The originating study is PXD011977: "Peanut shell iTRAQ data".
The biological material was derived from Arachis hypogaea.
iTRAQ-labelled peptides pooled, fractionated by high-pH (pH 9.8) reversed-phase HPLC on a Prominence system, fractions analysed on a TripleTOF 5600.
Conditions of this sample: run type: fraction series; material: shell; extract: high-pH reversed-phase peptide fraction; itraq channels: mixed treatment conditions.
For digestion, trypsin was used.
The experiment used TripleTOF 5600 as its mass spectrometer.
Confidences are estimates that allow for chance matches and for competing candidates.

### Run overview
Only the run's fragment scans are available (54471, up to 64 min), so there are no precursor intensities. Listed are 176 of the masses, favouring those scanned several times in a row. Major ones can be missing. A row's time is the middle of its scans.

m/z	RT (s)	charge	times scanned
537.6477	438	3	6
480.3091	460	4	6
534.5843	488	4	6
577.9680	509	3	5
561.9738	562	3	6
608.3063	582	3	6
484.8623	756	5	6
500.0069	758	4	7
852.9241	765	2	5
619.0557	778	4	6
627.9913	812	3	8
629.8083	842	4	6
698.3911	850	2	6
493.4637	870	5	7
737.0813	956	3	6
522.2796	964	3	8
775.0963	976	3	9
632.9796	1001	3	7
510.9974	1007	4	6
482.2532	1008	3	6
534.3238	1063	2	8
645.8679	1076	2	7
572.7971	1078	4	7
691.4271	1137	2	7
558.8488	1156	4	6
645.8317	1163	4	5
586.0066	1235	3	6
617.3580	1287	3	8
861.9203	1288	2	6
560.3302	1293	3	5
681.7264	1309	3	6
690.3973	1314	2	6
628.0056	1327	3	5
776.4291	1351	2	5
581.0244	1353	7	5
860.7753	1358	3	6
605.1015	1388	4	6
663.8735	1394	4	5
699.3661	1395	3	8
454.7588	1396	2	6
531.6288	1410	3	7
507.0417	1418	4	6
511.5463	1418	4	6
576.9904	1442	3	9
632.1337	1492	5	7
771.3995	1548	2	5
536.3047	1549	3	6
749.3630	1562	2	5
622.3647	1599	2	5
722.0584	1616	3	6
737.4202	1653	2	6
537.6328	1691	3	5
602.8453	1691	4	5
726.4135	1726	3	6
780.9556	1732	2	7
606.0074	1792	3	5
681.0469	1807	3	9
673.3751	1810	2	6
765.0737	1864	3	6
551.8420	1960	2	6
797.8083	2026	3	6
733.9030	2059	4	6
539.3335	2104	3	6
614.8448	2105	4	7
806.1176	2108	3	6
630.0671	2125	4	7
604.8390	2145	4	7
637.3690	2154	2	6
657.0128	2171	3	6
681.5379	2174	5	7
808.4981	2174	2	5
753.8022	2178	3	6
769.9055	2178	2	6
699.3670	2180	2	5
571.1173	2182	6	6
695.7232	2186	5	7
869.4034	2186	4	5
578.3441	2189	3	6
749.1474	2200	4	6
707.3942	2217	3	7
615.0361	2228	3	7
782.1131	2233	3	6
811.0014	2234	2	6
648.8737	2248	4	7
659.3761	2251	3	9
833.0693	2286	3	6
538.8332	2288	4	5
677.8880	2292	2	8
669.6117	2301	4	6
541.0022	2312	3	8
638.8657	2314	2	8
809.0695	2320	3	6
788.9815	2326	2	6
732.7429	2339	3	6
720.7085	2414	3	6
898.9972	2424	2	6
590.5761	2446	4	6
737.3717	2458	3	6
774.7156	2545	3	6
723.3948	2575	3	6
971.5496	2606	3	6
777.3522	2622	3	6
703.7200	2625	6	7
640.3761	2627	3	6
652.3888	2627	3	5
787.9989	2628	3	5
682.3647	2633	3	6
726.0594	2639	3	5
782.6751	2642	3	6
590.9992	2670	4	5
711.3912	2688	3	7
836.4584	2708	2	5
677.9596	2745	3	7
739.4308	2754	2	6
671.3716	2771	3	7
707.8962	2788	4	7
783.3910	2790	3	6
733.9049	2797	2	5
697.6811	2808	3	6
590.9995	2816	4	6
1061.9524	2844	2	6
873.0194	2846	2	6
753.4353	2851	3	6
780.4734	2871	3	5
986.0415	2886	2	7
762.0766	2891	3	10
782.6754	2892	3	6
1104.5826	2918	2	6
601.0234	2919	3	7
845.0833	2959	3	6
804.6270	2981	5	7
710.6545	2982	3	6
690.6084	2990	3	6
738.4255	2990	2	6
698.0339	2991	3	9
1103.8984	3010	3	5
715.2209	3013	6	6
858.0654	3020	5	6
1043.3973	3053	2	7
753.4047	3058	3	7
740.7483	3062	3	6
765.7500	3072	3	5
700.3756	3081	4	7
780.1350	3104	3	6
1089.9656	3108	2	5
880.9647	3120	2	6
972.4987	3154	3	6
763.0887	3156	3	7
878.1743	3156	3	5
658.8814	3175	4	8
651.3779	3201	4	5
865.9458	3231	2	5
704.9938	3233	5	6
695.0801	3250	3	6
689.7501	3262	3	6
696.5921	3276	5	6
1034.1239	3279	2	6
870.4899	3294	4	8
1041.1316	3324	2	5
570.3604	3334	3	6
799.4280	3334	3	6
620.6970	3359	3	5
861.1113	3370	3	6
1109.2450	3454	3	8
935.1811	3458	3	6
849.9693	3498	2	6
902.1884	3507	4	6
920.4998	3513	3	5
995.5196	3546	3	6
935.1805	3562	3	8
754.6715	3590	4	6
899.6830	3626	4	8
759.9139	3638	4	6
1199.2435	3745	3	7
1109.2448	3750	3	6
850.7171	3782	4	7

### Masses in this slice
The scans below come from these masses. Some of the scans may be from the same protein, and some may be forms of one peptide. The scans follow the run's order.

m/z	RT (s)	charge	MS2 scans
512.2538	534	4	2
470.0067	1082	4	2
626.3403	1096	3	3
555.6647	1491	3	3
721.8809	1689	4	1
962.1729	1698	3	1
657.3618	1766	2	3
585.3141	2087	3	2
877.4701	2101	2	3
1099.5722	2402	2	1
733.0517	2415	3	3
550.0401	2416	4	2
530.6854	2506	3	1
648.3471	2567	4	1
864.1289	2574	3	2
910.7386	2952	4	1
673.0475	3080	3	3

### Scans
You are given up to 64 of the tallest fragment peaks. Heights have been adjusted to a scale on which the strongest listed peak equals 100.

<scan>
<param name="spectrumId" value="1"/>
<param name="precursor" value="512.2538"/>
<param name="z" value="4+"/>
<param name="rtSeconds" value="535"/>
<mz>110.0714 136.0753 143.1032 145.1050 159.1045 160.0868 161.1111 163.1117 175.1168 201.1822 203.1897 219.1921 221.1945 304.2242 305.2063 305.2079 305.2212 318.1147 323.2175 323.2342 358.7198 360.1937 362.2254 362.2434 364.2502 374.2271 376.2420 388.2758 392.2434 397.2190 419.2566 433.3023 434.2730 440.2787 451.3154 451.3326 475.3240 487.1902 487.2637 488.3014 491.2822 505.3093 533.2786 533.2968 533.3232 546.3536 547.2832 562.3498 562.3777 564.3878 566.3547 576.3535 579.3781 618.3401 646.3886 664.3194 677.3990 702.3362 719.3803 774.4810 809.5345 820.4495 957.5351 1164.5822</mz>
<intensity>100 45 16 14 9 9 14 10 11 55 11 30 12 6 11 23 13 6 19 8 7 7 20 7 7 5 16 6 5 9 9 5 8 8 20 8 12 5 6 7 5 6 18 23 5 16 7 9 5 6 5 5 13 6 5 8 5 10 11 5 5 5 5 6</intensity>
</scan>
Interpreted peaks:
  110.0714 imm(H)
  136.0753 imm(Y)
  533.2968 b3
  451.3154 y1
  579.3781 y2
  702.3362 b5-NH3
  419.2566 b2
  562.3498 y2-NH3
  664.3194 y8++
  547.2832 y6++
  358.7198 y3++
  505.3093 a3
  1164.5822 y7
ID: [iTRAQ8plex]-GGNADYAMDMHQK[iTRAQ8plex]
Chance of being right: 0.99
Also possible: -
Source protein: NOT2/NOT3/NOT5 C-terminal domain-containing protein (Ahy_A03g016805, A0A445E4I5)

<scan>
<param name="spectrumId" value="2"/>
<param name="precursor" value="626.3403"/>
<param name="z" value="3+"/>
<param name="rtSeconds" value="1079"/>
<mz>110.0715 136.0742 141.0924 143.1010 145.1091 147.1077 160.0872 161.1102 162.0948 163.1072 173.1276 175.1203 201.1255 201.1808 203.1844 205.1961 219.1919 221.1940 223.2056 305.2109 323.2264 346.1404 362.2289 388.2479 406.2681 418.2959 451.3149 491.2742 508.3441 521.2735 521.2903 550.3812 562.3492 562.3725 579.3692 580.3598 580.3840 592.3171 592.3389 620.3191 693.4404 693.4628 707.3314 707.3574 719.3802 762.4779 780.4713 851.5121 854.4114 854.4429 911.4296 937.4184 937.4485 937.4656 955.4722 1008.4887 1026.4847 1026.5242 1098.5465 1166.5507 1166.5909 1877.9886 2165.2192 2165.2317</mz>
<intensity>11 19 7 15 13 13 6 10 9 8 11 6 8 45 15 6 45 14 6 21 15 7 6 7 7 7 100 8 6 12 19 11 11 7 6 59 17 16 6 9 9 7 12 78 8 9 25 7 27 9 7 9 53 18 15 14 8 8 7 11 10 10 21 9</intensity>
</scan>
Interpreted peaks:
  451.3149 y1
  707.3574 b4
  580.3598 y2
  937.4485 b6-H2O
  854.4114 b5
  780.4713 y4
  305.2109 cleaved tag
  521.2903 b2
  592.3171 b3
  955.4722 b6
  1008.4887 b7-H2O
  1166.5507 b9-H2O
  562.3492 y2-H2O
  693.4404 y3
  762.4779 y4-H2O
  1026.5242 b7
  406.2681 b1
  851.5121 y5
ID: [iTRAQ8plex]-TDADFTAASLEK[iTRAQ8plex]
Chance of being right: 0.99
Also possible: -
Source protein: Beta-galactosidase (Ahy_A08g038958, A0A445BUV0)

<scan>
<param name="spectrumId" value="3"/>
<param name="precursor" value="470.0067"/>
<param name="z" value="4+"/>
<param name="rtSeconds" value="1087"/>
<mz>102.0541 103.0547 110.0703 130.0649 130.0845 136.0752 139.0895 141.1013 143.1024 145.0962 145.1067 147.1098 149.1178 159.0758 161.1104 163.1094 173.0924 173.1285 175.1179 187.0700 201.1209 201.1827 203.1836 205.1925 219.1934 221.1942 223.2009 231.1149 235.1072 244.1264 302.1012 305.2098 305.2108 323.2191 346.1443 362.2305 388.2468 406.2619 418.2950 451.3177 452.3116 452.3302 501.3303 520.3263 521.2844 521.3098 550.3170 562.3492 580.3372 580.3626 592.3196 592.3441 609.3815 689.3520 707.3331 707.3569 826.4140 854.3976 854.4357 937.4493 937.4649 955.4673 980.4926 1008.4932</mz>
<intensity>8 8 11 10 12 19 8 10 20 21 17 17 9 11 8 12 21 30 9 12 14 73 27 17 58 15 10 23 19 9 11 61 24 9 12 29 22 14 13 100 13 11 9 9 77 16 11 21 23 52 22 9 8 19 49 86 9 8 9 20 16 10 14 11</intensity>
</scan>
The same neutral mass as scan 2, at another charge and at about the same time. The peaks in common include that scan's b1, b2, b3, b4, b6, y1 and y2.
Interpreted peaks:
  451.3177 y1
  707.3569 b4
  521.2844 b2
  580.3626 y2
  305.2108 cleaved tag
  592.3196 b3
  562.3492 y2-H2O
  937.4493 b6-H2O
  689.3520 b4-H2O
  406.2619 b1
  302.1012 DAD internal
  1008.4932 b7-H2O
  955.4673 b6
  854.4357 b5
  102.0541 imm(E)
ID: [iTRAQ8plex]-TDADFTAASLEK[iTRAQ8plex]
Chance of being right: 0.99
Also possible: -
Source protein: Beta-galactosidase (Ahy_A08g038958, A0A445BUV0)

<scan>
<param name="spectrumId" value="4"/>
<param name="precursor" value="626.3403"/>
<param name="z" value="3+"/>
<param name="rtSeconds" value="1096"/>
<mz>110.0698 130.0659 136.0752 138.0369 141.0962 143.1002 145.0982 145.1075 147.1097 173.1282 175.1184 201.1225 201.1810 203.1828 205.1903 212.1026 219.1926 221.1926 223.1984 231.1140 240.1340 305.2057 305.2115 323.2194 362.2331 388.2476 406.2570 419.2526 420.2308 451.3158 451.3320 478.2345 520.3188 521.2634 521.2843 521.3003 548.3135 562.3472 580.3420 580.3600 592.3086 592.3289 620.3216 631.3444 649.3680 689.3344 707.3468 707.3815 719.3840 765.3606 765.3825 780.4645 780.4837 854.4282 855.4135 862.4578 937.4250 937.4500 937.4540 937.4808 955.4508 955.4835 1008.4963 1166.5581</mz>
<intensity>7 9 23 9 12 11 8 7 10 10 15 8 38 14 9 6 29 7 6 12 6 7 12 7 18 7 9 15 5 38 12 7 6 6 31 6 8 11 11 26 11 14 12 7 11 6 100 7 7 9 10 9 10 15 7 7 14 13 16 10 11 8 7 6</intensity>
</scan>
Same precursor as scan 2 and at about the same time. Shared peaks include scan 2's b2, b3, b4, b5, b6, y1, y2 and y4.
Interpreted peaks:
  707.3468 b4
  451.3158 y1
  521.2843 b2
  580.3600 y2
  937.4540 b6-H2O
  854.4282 b5
  592.3289 b3
  305.2115 cleaved tag
  562.3472 y2-H2O
  780.4837 y4
  406.2570 b1
  955.4835 b6
  1008.4963 b7-H2O
  689.3344 b4-H2O
  1166.5581 b9-H2O
ID: [iTRAQ8plex]-TDADFTAASLEK[iTRAQ8plex]
Chance of being right: 0.99
Also possible: -
Source protein: Beta-galactosidase (Ahy_A08g038958, A0A445BUV0)

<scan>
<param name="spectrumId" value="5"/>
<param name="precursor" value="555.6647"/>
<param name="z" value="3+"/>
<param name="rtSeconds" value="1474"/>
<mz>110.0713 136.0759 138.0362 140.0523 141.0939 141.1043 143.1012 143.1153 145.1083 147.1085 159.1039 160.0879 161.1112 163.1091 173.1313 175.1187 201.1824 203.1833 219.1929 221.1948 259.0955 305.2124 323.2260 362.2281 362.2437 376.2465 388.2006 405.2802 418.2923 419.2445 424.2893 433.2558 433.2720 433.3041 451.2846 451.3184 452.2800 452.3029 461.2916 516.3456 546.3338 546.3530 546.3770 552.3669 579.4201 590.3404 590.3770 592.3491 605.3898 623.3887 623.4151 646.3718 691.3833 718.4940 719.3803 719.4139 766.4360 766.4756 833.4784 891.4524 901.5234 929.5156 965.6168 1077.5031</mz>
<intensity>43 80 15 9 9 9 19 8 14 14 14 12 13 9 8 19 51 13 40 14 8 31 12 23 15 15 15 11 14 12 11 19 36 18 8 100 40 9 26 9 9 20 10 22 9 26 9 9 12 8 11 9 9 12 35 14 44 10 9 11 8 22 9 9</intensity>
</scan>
Interpreted peaks:
  451.3184 y1
  136.0759 imm(Y)
  766.4360 b4
  433.2720 b1
  305.2124 cleaved tag
  929.5156 b5
  552.3669 y2
  546.3530 b2
  605.3898 y3-H2O
  623.4151 y3
  405.2802 a1
ID: [iTRAQ8plex]-QLYGYLATK[iTRAQ8plex]
Chance of being right: 0.99
Also possible: -
Source protein: XS domain-containing protein (Ahy_A02g009291, A0A445EGM7)

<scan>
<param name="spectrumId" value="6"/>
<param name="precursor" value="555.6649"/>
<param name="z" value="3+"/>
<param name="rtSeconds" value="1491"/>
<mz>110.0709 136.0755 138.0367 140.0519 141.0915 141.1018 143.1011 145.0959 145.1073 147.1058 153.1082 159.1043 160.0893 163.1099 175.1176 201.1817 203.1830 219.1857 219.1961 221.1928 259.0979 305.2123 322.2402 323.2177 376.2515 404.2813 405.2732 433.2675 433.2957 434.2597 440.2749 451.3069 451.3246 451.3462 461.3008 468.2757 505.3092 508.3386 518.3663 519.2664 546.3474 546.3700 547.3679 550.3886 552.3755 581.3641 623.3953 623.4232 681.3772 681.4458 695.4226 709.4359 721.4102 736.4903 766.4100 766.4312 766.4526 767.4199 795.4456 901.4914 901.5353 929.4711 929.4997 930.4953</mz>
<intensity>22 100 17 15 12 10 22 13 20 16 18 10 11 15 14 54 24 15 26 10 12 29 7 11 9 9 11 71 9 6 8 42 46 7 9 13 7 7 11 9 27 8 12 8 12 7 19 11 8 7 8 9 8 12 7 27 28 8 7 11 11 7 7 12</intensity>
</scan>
The same precursor as scan 5 and at about the same time. Shared peaks include scan 5's b1, b2, b4, b5, y1 and y2.
Interpreted peaks:
  136.0755 imm(Y)
  433.2675 b1
  451.3246 y1
  305.2123 cleaved tag
  766.4312 b4
  546.3474 b2
  623.3953 y3
  552.3755 y2
  736.4903 y4
  518.3663 a2
  405.2732 a1
  929.4997 b5
ID: [iTRAQ8plex]-QLYGYLATK[iTRAQ8plex]
Chance of being right: 0.99
Also possible: -
Source protein: XS domain-containing protein (Ahy_A02g009291, A0A445EGM7)

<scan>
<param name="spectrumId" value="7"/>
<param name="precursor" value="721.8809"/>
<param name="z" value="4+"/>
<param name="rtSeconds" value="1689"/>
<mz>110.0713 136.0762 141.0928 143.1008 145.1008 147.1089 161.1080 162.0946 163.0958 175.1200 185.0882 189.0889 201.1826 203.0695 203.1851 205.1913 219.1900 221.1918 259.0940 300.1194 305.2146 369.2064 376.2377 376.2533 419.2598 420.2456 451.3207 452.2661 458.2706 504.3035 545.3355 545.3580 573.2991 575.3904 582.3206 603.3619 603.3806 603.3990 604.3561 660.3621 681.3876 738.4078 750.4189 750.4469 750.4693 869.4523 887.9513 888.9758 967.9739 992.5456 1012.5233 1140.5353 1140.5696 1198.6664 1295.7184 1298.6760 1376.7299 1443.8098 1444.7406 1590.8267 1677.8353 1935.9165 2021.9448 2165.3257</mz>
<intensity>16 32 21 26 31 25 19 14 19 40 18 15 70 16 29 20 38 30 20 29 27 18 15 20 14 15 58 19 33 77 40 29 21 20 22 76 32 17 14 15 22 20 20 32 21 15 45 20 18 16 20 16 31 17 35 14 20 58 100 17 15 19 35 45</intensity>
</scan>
Interpreted peaks:
  504.3035 b2
  887.9513 y17++
  175.1200 y1
  2021.9448 y19
  750.4469 b4
  136.0762 imm(Y)
  603.3806 b3
  300.1194 PSD internal
  305.2146 cleaved tag
  376.2533 b1
  575.3904 a3
  738.4078 y14++
  1376.7299 y13
  967.9739 y18++
  1590.8267 y15
  1677.8353 y16
ID: [iTRAQ8plex]-AQVFISC[Carbamidomethyl]PSDVTGARPSYVGAIER
Chance of being right: 0.99
Also possible: -
Source protein: Beta-galactosidase (Ahy_A08g038958, A0A445BUV0)

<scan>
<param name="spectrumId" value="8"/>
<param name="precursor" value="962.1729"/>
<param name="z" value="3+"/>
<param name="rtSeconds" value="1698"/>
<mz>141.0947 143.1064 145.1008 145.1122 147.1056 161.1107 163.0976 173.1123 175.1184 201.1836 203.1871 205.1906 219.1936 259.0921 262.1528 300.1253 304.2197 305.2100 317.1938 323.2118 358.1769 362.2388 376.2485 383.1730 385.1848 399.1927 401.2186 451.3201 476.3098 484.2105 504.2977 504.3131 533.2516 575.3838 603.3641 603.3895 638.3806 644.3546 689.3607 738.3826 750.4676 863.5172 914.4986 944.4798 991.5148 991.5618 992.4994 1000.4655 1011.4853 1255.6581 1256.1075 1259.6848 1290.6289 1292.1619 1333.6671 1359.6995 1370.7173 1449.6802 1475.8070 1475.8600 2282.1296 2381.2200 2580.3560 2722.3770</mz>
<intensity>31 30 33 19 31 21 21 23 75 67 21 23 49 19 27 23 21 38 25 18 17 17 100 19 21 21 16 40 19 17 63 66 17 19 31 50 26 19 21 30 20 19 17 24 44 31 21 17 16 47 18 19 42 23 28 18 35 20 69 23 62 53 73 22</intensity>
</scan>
Same neutral mass as scan 7, in a different charge state and at about the same time. Shared peaks include scan 7's b1, b2 and y1.
Interpreted peaks:
  376.2485 b1
  175.1184 y1
  1475.8070 y14
  504.3131 b2
  2282.1296 y21
  2381.2200 y22
  991.5148 y9
  305.2100 cleaved tag
  863.5172 b5
  476.3098 a2
  575.3838 a3
  1359.6995 y13-NH3
  1011.4853 y19++
ID: [iTRAQ8plex]-AQVFISC[Carbamidomethyl]PSDVTGARPSYVGAIER
Chance of being right: 0.90
Also possible: -
Source protein: Beta-galactosidase (Ahy_A08g038958, A0A445BUV0)

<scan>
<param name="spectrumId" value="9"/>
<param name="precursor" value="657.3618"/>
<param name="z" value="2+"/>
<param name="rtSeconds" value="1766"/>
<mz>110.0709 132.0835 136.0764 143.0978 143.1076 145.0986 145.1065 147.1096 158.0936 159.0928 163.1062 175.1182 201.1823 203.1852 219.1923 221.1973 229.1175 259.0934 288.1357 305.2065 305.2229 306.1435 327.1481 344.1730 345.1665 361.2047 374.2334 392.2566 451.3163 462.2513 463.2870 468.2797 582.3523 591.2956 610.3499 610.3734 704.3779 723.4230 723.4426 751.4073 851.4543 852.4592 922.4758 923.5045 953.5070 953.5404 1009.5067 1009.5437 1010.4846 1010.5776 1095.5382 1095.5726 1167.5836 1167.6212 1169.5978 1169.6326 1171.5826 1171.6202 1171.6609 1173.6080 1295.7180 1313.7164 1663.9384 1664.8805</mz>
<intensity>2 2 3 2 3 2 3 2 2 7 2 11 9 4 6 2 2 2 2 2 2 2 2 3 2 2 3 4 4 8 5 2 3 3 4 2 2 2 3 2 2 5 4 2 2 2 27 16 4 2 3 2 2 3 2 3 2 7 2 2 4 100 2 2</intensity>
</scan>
Interpreted peaks:
  175.1182 y1
  462.2513 y3
  159.0928 imm(W)
  463.2870 b2
  610.3499 b3
  922.4758 y7
  392.2566 b1
  344.1730 y2-NH3
  591.2956 y4
  582.3523 a3
  723.4426 b4
  361.2047 y2
  851.4543 y6
  158.0936 y1-NH3
  704.3779 y5
  953.5404 b6
ID: [iTRAQ8plex]-SAFLETWR
Chance of being right: 0.99
Also possible: -
Source protein: Beta-adaptin-like protein (Ahy_A03g016193, A0A445E2J5)

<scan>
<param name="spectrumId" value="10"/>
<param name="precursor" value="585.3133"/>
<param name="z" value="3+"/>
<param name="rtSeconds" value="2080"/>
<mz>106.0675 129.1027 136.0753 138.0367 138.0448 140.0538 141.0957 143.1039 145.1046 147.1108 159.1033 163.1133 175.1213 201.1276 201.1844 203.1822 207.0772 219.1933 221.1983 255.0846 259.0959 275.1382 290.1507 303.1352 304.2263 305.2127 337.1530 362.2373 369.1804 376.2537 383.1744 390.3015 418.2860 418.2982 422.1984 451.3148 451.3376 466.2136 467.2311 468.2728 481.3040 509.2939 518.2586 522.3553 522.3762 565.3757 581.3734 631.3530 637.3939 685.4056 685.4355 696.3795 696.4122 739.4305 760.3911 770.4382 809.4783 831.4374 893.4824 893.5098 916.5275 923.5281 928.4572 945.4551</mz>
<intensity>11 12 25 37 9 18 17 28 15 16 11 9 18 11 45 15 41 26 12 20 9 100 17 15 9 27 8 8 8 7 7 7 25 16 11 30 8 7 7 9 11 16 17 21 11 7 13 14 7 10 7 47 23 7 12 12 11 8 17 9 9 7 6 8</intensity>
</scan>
Interpreted peaks:
  696.3795 b3
  305.2127 cleaved tag
  136.0753 imm(Y)
  175.1213 y1
  518.2586 y4
  290.1507 y2
  418.2982 b1
  631.3530 y5
  581.3734 b2
  760.3911 y6
  809.4783 b4
  945.4551 y8
  831.4374 y7
  923.5281 b5
  390.3015 a1
  928.4572 y8-NH3
ID: [iTRAQ8plex]-LYDINAELVEDR
Chance of being right: 0.99
Also possible: -
Source protein: Beta-adaptin-like protein (Ahy_A03g016193, A0A445E2J5)

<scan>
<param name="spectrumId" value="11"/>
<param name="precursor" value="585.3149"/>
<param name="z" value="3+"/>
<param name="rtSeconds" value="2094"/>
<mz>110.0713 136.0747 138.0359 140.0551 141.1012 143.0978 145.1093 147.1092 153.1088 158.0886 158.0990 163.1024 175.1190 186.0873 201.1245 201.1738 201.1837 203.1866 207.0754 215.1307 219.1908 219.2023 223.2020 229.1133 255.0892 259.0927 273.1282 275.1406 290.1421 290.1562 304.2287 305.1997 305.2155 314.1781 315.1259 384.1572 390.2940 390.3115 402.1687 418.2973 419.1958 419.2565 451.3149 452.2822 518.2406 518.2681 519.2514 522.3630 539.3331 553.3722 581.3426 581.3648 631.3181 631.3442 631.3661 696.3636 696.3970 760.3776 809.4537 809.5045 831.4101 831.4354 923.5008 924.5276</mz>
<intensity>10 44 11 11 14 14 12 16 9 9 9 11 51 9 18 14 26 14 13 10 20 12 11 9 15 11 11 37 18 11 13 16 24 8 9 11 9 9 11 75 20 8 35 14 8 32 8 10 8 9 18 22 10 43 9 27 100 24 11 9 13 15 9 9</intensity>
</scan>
The same precursor as scan 10 and at about the same time. Shared peaks include that scan's b1, b2, y1, y2, y5 and y6.
Interpreted peaks:
  696.3970 b3
  418.2973 b1
  175.1190 y1
  136.0747 imm(Y)
  631.3442 y5
  305.2155 cleaved tag
  760.3776 y6
  581.3648 b2
  419.1958 y3
  290.1421 y2
  831.4101 y7
  402.1687 y3-NH3
  923.5008 b5
  390.2940 a1
  553.3722 a2
ID: [iTRAQ8plex]-LYDINAELVEDR
Chance of being right: 0.99
Also possible: -
Source protein: Beta-adaptin-like protein (Ahy_A03g016193, A0A445E2J5)

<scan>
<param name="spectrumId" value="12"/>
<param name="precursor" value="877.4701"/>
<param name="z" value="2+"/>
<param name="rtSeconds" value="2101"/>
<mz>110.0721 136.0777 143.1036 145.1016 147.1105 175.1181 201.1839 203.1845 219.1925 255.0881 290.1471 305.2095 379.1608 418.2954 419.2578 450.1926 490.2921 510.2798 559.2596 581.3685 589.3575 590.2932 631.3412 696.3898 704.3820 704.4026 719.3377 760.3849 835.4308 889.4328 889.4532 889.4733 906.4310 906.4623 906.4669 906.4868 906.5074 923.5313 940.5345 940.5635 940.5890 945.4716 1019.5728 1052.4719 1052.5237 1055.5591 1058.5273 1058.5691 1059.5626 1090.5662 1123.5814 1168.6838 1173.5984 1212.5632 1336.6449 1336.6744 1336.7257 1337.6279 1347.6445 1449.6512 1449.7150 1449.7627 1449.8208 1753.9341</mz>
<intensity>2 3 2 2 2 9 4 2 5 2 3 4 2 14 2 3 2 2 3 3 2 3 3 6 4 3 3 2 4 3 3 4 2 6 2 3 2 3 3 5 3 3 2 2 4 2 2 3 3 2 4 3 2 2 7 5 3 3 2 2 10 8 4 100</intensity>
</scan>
Same neutral mass as scan 11, at another charge and at about the same time. The peaks in common include scan 11's b1, b2, b3, y1, y2, y5 and y6.
Interpreted peaks:
  1753.9341 p
  418.2954 b1
  175.1181 y1
  1336.6449 y11
  696.3898 b3
  1123.5814 b7
  945.4716 y8
  906.4868 b5-NH3
  631.3412 y5
  923.5313 b5
  581.3685 b2
  136.0777 imm(Y)
  290.1471 y2
  1058.5273 y9
  760.3849 y6
ID: [iTRAQ8plex]-LYDINAELVEDR
Chance of being right: 0.99
Also possible: -
Source protein: Beta-adaptin-like protein (Ahy_A03g016193, A0A445E2J5)
Likely also present: [iTRAQ8plex]-NAVDMALADSEC[Carbamidomethyl]YGLENTEAR, 3+, precursor 878.41. Ions: b2 490.2921, y5 590.2932, y6 719.3377, b5 835.4308, b6 906.4669

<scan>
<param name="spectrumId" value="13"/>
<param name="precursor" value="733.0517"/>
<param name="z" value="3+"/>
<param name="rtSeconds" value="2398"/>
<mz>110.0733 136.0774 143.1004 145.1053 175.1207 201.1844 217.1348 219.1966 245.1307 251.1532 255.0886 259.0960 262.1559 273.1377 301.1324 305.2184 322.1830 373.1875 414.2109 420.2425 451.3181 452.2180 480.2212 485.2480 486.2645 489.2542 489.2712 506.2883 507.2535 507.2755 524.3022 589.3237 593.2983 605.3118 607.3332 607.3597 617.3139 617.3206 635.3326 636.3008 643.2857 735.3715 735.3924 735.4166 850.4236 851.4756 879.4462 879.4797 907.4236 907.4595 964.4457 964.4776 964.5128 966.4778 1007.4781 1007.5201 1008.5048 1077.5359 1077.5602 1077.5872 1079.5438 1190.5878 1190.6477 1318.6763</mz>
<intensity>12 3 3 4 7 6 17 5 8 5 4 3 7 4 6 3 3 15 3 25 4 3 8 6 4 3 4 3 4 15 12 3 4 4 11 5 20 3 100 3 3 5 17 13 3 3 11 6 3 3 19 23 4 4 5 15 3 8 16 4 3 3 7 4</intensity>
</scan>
Interpreted peaks:
  635.3326 b3
  420.2425 b1
  964.4776 y8
  735.3924 y5
  217.1348 PF-CO internal
  1007.5201 b6
  373.1875 QPF internal
  507.2755 b2
  110.0733 imm(H)
  879.4462 b5
  607.3332 a3
  245.1307 PF internal
  1077.5359 y9
  1190.6477 y10
  175.1207 y1
  301.1324 HY internal
  485.2480 y3
  251.1532 LH internal
  1318.6763 y11
  273.1377 HY-CO internal
  489.2542 b2-H2O
  617.3206 b3-H2O
  322.1830 y2
  136.0774 imm(Y)
  907.4595 y7
  850.4236 y6
ID: [iTRAQ8plex]-DSQPFQIIGGDLHYFR
Chance of being right: 0.99
Also possible: -
Source protein: Beta-galactosidase (Ahy_A08g038958, A0A445BUV0)

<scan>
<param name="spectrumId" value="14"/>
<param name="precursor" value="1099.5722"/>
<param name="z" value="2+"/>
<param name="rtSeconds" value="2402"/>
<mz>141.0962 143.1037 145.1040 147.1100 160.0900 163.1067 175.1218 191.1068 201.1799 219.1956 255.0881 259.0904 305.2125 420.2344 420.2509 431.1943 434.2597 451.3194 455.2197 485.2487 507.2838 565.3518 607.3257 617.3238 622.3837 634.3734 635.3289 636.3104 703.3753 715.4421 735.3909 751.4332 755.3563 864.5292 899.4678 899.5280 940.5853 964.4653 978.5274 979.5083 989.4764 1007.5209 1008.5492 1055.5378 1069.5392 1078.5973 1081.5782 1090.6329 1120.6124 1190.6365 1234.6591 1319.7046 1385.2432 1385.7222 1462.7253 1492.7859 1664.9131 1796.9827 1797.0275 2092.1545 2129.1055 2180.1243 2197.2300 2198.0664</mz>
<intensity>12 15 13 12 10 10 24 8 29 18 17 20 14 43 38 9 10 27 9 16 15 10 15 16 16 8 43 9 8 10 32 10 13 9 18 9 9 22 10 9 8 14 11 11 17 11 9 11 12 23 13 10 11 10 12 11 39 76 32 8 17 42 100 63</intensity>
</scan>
Interpreted peaks:
  420.2344 b1
  635.3289 b3
  735.3909 y5
  175.1218 y1
  1190.6365 y10
  964.4653 y8
  617.3238 b3-H2O
  485.2487 y3
  607.3257 a3
  1007.5209 b6
  305.2125 cleaved tag
  1120.6124 b7
  1462.7253 b11
  979.5083 a6
ID: [iTRAQ8plex]-DSQPFQIIGGDLHYFR picked at isotope +1
Chance of being right: 0.99
Also possible: -
Source protein: Beta-galactosidase (Ahy_A08g038958, A0A445BUV0)

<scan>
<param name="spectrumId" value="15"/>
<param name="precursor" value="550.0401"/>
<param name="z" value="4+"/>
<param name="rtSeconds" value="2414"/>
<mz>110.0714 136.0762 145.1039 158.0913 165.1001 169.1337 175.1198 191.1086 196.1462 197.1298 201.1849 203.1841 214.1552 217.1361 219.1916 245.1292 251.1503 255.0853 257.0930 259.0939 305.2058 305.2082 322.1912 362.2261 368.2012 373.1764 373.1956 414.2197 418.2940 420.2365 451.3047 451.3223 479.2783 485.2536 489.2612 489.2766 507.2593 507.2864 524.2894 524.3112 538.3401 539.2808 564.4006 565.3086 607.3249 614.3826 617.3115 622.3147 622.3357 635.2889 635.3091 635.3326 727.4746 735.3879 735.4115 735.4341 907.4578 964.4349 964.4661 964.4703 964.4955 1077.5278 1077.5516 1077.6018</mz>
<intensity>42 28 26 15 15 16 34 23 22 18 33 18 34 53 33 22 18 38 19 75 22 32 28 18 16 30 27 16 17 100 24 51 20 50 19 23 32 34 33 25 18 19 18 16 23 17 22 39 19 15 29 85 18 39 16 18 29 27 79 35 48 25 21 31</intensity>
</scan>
Same neutral mass as scan 13, at another charge and at about the same time. Recurring here: scan 13's b3, y1, y2, y3, y5, y7, y8 and y9.
Interpreted peaks:
  420.2365 b1
  635.3326 b3
  964.4661 y8
  485.2536 y3
  110.0714 imm(H)
  735.3879 y5
  622.3147 y4
  175.1198 y1
  907.4578 y7
  136.0762 imm(Y)
  322.1912 y2
  1077.5516 y9
  479.2783 a2
  489.2612 y12+++
  539.2808 y9++
  368.2012 y5++
  158.0913 y1-NH3
ID: [iTRAQ8plex]-DSQPFQIIGGDLHYFR
Chance of being right: 0.99
Also possible: -
Source protein: Beta-galactosidase (Ahy_A08g038958, A0A445BUV0)

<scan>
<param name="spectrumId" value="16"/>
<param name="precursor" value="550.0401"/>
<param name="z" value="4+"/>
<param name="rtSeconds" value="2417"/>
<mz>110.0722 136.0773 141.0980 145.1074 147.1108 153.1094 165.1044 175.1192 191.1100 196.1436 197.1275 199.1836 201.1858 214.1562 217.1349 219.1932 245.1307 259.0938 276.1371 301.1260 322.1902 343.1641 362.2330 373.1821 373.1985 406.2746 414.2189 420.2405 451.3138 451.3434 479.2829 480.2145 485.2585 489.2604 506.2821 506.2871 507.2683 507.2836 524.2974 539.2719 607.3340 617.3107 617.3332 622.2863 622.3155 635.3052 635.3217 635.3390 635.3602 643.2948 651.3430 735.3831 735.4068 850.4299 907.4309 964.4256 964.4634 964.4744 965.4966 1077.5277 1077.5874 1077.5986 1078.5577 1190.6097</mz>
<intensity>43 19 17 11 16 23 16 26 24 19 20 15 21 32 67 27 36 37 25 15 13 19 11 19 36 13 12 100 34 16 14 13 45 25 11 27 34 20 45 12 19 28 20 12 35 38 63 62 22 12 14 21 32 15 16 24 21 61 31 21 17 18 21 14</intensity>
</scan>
Same precursor as scan 15 and at about the same time. Shared peaks include that scan's y2, y3, y4, y5, y8, y9, y9++ and y12+++.
Interpreted peaks:
  420.2405 b1
  635.3217 b3
  485.2585 y3
  110.0722 imm(H)
  622.3155 y4
  507.2683 b2
  617.3107 b3-H2O
  175.1192 y1
  489.2604 y12+++
  735.3831 y5
  964.4634 y8
  1077.5277 y9
  607.3340 a3
  136.0773 imm(Y)
  343.1641 IGGD internal
  907.4309 y7
  850.4299 y6
  651.3430 y11-NH3++
  1190.6097 y10
  479.2829 a2
  322.1902 y2
  539.2719 y9++
ID: [iTRAQ8plex]-DSQPFQIIGGDLHYFR
Chance of being right: 0.99
Also possible: -
Source protein: Beta-galactosidase (Ahy_A08g038958, A0A445BUV0)

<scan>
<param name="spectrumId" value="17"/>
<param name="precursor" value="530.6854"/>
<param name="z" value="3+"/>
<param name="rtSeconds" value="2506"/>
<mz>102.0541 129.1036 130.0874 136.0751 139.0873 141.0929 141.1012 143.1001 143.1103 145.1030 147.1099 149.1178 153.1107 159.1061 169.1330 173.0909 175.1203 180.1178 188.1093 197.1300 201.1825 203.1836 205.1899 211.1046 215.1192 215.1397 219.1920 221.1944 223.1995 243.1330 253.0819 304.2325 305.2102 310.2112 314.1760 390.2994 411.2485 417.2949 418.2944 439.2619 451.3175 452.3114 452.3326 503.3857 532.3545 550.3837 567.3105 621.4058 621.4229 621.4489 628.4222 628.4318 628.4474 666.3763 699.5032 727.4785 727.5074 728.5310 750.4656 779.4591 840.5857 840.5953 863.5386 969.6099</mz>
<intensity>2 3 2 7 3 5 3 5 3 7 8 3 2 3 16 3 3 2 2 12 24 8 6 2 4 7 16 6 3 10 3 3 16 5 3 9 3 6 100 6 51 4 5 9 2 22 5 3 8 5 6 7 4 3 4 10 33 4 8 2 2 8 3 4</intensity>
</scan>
Interpreted peaks:
  418.2944 b1
  451.3175 y1
  727.5074 b4
  550.3837 y2
  169.1330 PV-CO internal
  305.2102 cleaved tag
  197.1300 PV internal
  243.1330 LE internal
  390.2994 a1
  503.3857 a2
  621.4229 y3
  750.4656 y4
  628.4318 b3
  215.1397 LE-CO internal
  310.2112 IPV internal
  699.5032 a4
  863.5386 y5
  102.0541 imm(E)
  840.5857 b5
ID: [iTRAQ8plex]-LIPVLEAVK[iTRAQ8plex]
Chance of being right: 0.95
Also possible: -
Source protein: Pterin-binding domain-containing protein (Ahy_A07g037254, A0A445CI71)

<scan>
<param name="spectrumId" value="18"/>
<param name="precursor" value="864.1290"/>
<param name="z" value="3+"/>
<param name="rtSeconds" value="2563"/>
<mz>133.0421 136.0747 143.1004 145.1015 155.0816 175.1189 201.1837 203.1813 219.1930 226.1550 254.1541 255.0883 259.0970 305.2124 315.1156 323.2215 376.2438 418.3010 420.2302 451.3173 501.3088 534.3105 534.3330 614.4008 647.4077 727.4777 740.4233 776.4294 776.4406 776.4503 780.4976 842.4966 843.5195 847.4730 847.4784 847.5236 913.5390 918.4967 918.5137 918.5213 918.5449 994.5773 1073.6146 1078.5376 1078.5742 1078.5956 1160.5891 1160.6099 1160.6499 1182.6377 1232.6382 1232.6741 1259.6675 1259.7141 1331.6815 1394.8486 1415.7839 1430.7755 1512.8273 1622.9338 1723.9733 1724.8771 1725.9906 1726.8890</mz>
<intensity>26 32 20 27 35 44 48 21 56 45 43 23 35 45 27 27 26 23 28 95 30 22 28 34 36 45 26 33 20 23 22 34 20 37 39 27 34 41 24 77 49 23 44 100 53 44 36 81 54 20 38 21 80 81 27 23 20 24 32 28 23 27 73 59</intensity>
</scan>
Interpreted peaks:
  1078.5376 b7
  1160.6099 y11
  1259.6675 y12
  918.5213 b6
  1726.8890 y17-NH3
  727.4777 y7
  305.2124 cleaved tag
  175.1189 y1
  847.4784 b5
  1232.6382 b9
  647.4077 b3
  614.4008 y6
  913.5390 y9
  842.4966 y8
  1512.8273 y15
  501.3088 y5
  1331.6815 b10
  133.0421 imm(C(cam))
  1430.7755 b11
  776.4503 b4
  534.3105 b2
  1415.7839 y14
ID: [iTRAQ8plex]-TQLEAAC[Carbamidomethyl]PGVVSC[Carbamidomethyl]ADILALAAR
Chance of being right: 0.99
Also possible: -
Source protein: Cationic peroxidase 2 (PNC2, P22196)

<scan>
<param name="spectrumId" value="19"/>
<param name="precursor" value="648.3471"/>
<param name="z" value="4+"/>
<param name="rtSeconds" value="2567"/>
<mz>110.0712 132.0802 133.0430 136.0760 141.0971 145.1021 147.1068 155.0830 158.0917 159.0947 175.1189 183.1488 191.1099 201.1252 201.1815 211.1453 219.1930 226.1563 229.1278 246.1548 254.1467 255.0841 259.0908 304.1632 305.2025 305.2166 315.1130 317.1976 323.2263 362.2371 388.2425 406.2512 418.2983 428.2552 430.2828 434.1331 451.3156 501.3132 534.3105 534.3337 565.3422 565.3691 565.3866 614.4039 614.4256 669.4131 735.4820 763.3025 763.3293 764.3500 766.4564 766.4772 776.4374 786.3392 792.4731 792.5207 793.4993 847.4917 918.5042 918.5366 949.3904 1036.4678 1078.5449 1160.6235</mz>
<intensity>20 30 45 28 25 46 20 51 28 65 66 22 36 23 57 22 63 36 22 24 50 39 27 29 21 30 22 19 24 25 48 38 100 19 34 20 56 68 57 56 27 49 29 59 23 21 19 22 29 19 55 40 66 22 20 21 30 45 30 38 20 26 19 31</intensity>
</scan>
Same neutral mass as scan 18, at another charge and at about the same time. The peaks in common include scan 18's b4, b5, b6, b7, y1, y5, y6 and y11.
Interpreted peaks:
  501.3132 y5
  175.1189 y1
  776.4374 b4
  614.4039 y6
  534.3105 b2
  847.4917 b5
  133.0430 imm(C(cam))
  430.2828 y4
  1160.6235 y11
  918.5042 b6
  158.0917 y1-NH3
  246.1548 y2
  229.1278 y2-NH3
  315.1130 C[Carbamidomethyl]PG internal
  434.1331 SC[Carbamidomethyl]AD internal
  1078.5449 b7
  317.1976 y3
ID: [iTRAQ8plex]-TQLEAAC[Carbamidomethyl]PGVVSC[Carbamidomethyl]ADILALAAR
Chance of being right: 0.99
Also possible: -
Source protein: Cationic peroxidase 2 (PNC2, P22196)

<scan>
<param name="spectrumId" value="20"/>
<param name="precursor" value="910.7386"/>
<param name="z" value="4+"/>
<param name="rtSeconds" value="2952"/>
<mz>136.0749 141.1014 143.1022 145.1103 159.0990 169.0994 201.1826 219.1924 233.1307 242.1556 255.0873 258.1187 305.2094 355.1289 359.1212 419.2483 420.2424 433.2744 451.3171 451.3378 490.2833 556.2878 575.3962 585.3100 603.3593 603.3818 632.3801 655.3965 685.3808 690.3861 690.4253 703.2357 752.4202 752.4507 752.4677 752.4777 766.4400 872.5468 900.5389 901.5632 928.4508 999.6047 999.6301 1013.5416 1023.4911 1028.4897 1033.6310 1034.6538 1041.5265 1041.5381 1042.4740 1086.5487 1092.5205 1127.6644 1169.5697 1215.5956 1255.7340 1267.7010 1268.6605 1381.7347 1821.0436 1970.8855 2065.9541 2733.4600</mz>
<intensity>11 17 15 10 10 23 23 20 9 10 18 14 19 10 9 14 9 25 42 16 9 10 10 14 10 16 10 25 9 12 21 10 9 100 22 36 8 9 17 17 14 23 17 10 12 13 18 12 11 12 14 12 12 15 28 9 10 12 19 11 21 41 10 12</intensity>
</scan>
Interpreted peaks:
  451.3171 y1
  655.3965 y3
  433.2744 b1
  999.6047 b7
  752.4677 y4
  305.2094 cleaved tag
  1033.6310 y7
  900.5389 b6
  603.3818 b3
  1127.6644 b8
  1255.7340 b9
  359.1212 NED internal
  872.5468 a6
  490.2833 b2
ID: [iTRAQ8plex]-QGLSPIVQQNQEFSIQNEDFPALPGFK[iTRAQ8plex]
Chance of being right: 0.90
Also possible: -
Source protein: NOT2/NOT3/NOT5 C-terminal domain-containing protein (Ahy_A03g016805, A0A445E4I5)
Likely also present: [iTRAQ8plex]-NHQDELQVIDDEDDLVMLEGNMEGFK[iTRAQ8plex], 4+, precursor 911.20. Ions: b6 1041.5265, y7 1086.5487, y8 1215.5956, b9 1381.7347, b14 1970.8855

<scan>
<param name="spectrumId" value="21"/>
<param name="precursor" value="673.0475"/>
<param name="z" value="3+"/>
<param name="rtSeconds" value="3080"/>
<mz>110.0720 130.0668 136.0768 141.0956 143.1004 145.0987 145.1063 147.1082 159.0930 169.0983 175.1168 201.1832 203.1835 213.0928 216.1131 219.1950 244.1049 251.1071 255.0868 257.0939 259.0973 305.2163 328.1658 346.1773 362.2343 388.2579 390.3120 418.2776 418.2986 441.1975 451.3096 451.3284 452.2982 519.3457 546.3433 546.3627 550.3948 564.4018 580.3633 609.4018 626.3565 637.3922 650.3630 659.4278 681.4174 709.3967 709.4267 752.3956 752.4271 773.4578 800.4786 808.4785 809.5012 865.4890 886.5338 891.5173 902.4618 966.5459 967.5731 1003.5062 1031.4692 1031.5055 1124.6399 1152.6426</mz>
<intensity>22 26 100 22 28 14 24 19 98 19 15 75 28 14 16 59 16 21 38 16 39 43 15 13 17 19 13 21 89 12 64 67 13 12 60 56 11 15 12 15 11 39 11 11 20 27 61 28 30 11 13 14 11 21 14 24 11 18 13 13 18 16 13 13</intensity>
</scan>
Interpreted peaks:
  136.0768 imm(Y)
  159.0930 imm(W)
  418.2986 b1
  451.3096 y1
  709.4267 b3
  546.3627 b2
  305.2163 cleaved tag
  637.3922 y3
  752.3956 y4
  891.5173 b5-H2O
  865.4890 y5
  681.4174 a3
  966.5459 b6
  808.4785 b4
  1124.6399 a7
  1152.6426 b7
  580.3633 y2
ID: [iTRAQ8plex]-IQYVTGWLDGEK[iTRAQ8plex]
Chance of being right: 0.99
Also possible: -
Source protein: FAD-binding PCMH-type domain-containing protein (Ahy_B03g062117, A0A444ZT41)

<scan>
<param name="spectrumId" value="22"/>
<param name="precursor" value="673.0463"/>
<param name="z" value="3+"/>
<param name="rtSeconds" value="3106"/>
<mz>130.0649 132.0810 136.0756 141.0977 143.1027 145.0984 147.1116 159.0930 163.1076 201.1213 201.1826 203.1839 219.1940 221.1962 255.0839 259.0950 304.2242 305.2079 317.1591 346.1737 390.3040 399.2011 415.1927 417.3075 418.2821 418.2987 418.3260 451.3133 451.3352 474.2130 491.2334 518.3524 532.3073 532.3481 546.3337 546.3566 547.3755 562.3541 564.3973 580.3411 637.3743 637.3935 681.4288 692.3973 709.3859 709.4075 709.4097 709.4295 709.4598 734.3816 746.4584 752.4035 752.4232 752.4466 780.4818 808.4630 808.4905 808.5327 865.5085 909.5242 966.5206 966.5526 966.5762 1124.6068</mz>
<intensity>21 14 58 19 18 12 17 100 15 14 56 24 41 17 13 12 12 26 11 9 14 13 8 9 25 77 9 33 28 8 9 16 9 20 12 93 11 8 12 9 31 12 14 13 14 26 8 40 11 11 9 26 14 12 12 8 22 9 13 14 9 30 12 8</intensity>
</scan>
Same precursor as scan 21 and at about the same time. Shared peaks include scan 21's b1, b2, b3, b4, b6, y1, y4 and y5.
Interpreted peaks:
  159.0930 imm(W)
  546.3566 b2
  418.2987 b1
  136.0756 imm(Y)
  451.3133 y1
  637.3743 y3
  966.5526 b6
  752.4035 y4
  808.4905 b4
  518.3524 a2
  390.3040 a1
  681.4288 a3
  201.1213 VT internal
  909.5242 b5
  865.5085 y5
  692.3973 b3-NH3
  734.3816 y4-H2O
  415.1927 WLD internal
  562.3541 y2-H2O
  709.4097 b3
ID: [iTRAQ8plex]-IQYVTGWLDGEK[iTRAQ8plex]
Chance of being right: 0.99
Also possible: -
Source protein: FAD-binding PCMH-type domain-containing protein (Ahy_B03g062117, A0A444ZT41)

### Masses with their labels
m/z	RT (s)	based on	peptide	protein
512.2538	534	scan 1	[iTRAQ8plex]-GGNADYAMDMHQK[iTRAQ8plex]	NOT2/NOT3/NOT5 C-terminal domain-containing protein (A0A445E4I5)
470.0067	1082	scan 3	[iTRAQ8plex]-TDADFTAASLEK[iTRAQ8plex]	Beta-galactosidase (A0A445BUV0)
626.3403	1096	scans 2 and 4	[iTRAQ8plex]-TDADFTAASLEK[iTRAQ8plex]	Beta-galactosidase (A0A445BUV0)
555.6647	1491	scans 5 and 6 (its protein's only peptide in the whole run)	[iTRAQ8plex]-QLYGYLATK[iTRAQ8plex]	XS domain-containing protein (A0A445EGM7) (rests on one peptide)
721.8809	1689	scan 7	[iTRAQ8plex]-AQVFISC[Carbamidomethyl]PSDVTGARPSYVGAIER	Beta-galactosidase (A0A445BUV0)
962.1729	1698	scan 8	[iTRAQ8plex]-AQVFISC[Carbamidomethyl]PSDVTGARPSYVGAIER	Beta-galactosidase (A0A445BUV0)
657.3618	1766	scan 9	[iTRAQ8plex]-SAFLETWR	Beta-adaptin-like protein (A0A445E2J5)
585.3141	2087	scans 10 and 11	[iTRAQ8plex]-LYDINAELVEDR	Beta-adaptin-like protein (A0A445E2J5)
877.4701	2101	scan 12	[iTRAQ8plex]-LYDINAELVEDR	Beta-adaptin-like protein (A0A445E2J5)
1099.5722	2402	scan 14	[iTRAQ8plex]-DSQPFQIIGGDLHYFR picked at isotope +1	Beta-galactosidase (A0A445BUV0)
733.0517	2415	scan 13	[iTRAQ8plex]-DSQPFQIIGGDLHYFR	Beta-galactosidase (A0A445BUV0)
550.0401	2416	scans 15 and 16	[iTRAQ8plex]-DSQPFQIIGGDLHYFR	Beta-galactosidase (A0A445BUV0)
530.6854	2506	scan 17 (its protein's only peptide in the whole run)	[iTRAQ8plex]-LIPVLEAVK[iTRAQ8plex]	Pterin-binding domain-containing protein (A0A445CI71) (rests on one peptide)
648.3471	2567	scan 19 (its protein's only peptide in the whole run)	[iTRAQ8plex]-TQLEAAC[Carbamidomethyl]PGVVSC[Carbamidomethyl]ADILALAAR	PNC2 (rests on one peptide)
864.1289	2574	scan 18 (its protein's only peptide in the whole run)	[iTRAQ8plex]-TQLEAAC[Carbamidomethyl]PGVVSC[Carbamidomethyl]ADILALAAR	PNC2 (rests on one peptide)
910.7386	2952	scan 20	[iTRAQ8plex]-QGLSPIVQQNQEFSIQNEDFPALPGFK[iTRAQ8plex]	NOT2/NOT3/NOT5 C-terminal domain-containing protein (A0A445E4I5)
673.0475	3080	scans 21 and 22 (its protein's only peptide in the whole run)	[iTRAQ8plex]-IQYVTGWLDGEK[iTRAQ8plex]	FAD-binding PCMH-type domain-containing protein (A0A444ZT41) (rests on one peptide)

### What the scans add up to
- Scans 1 and 20: 2 peptides of NOT2/NOT3/NOT5 C-terminal domain-containing protein (Ahy_A03g016805, A0A445E4I5). These scans cover residues 395-434 of its 753 residues.
- Scans 2, 3, 4, 7, 8, 13, 14, 15 and 16: 3 peptides of Beta-galactosidase (Ahy_A08g038958, A0A445BUV0). These scans cover residues 80-95, 355-366 and 517-540 of its 703 residues.
- Scans 9, 10, 11 and 12: 2 peptides of Beta-adaptin-like protein (Ahy_A03g016193, A0A445E2J5). These scans cover residues 150-161 and 789-796 of its 892 residues.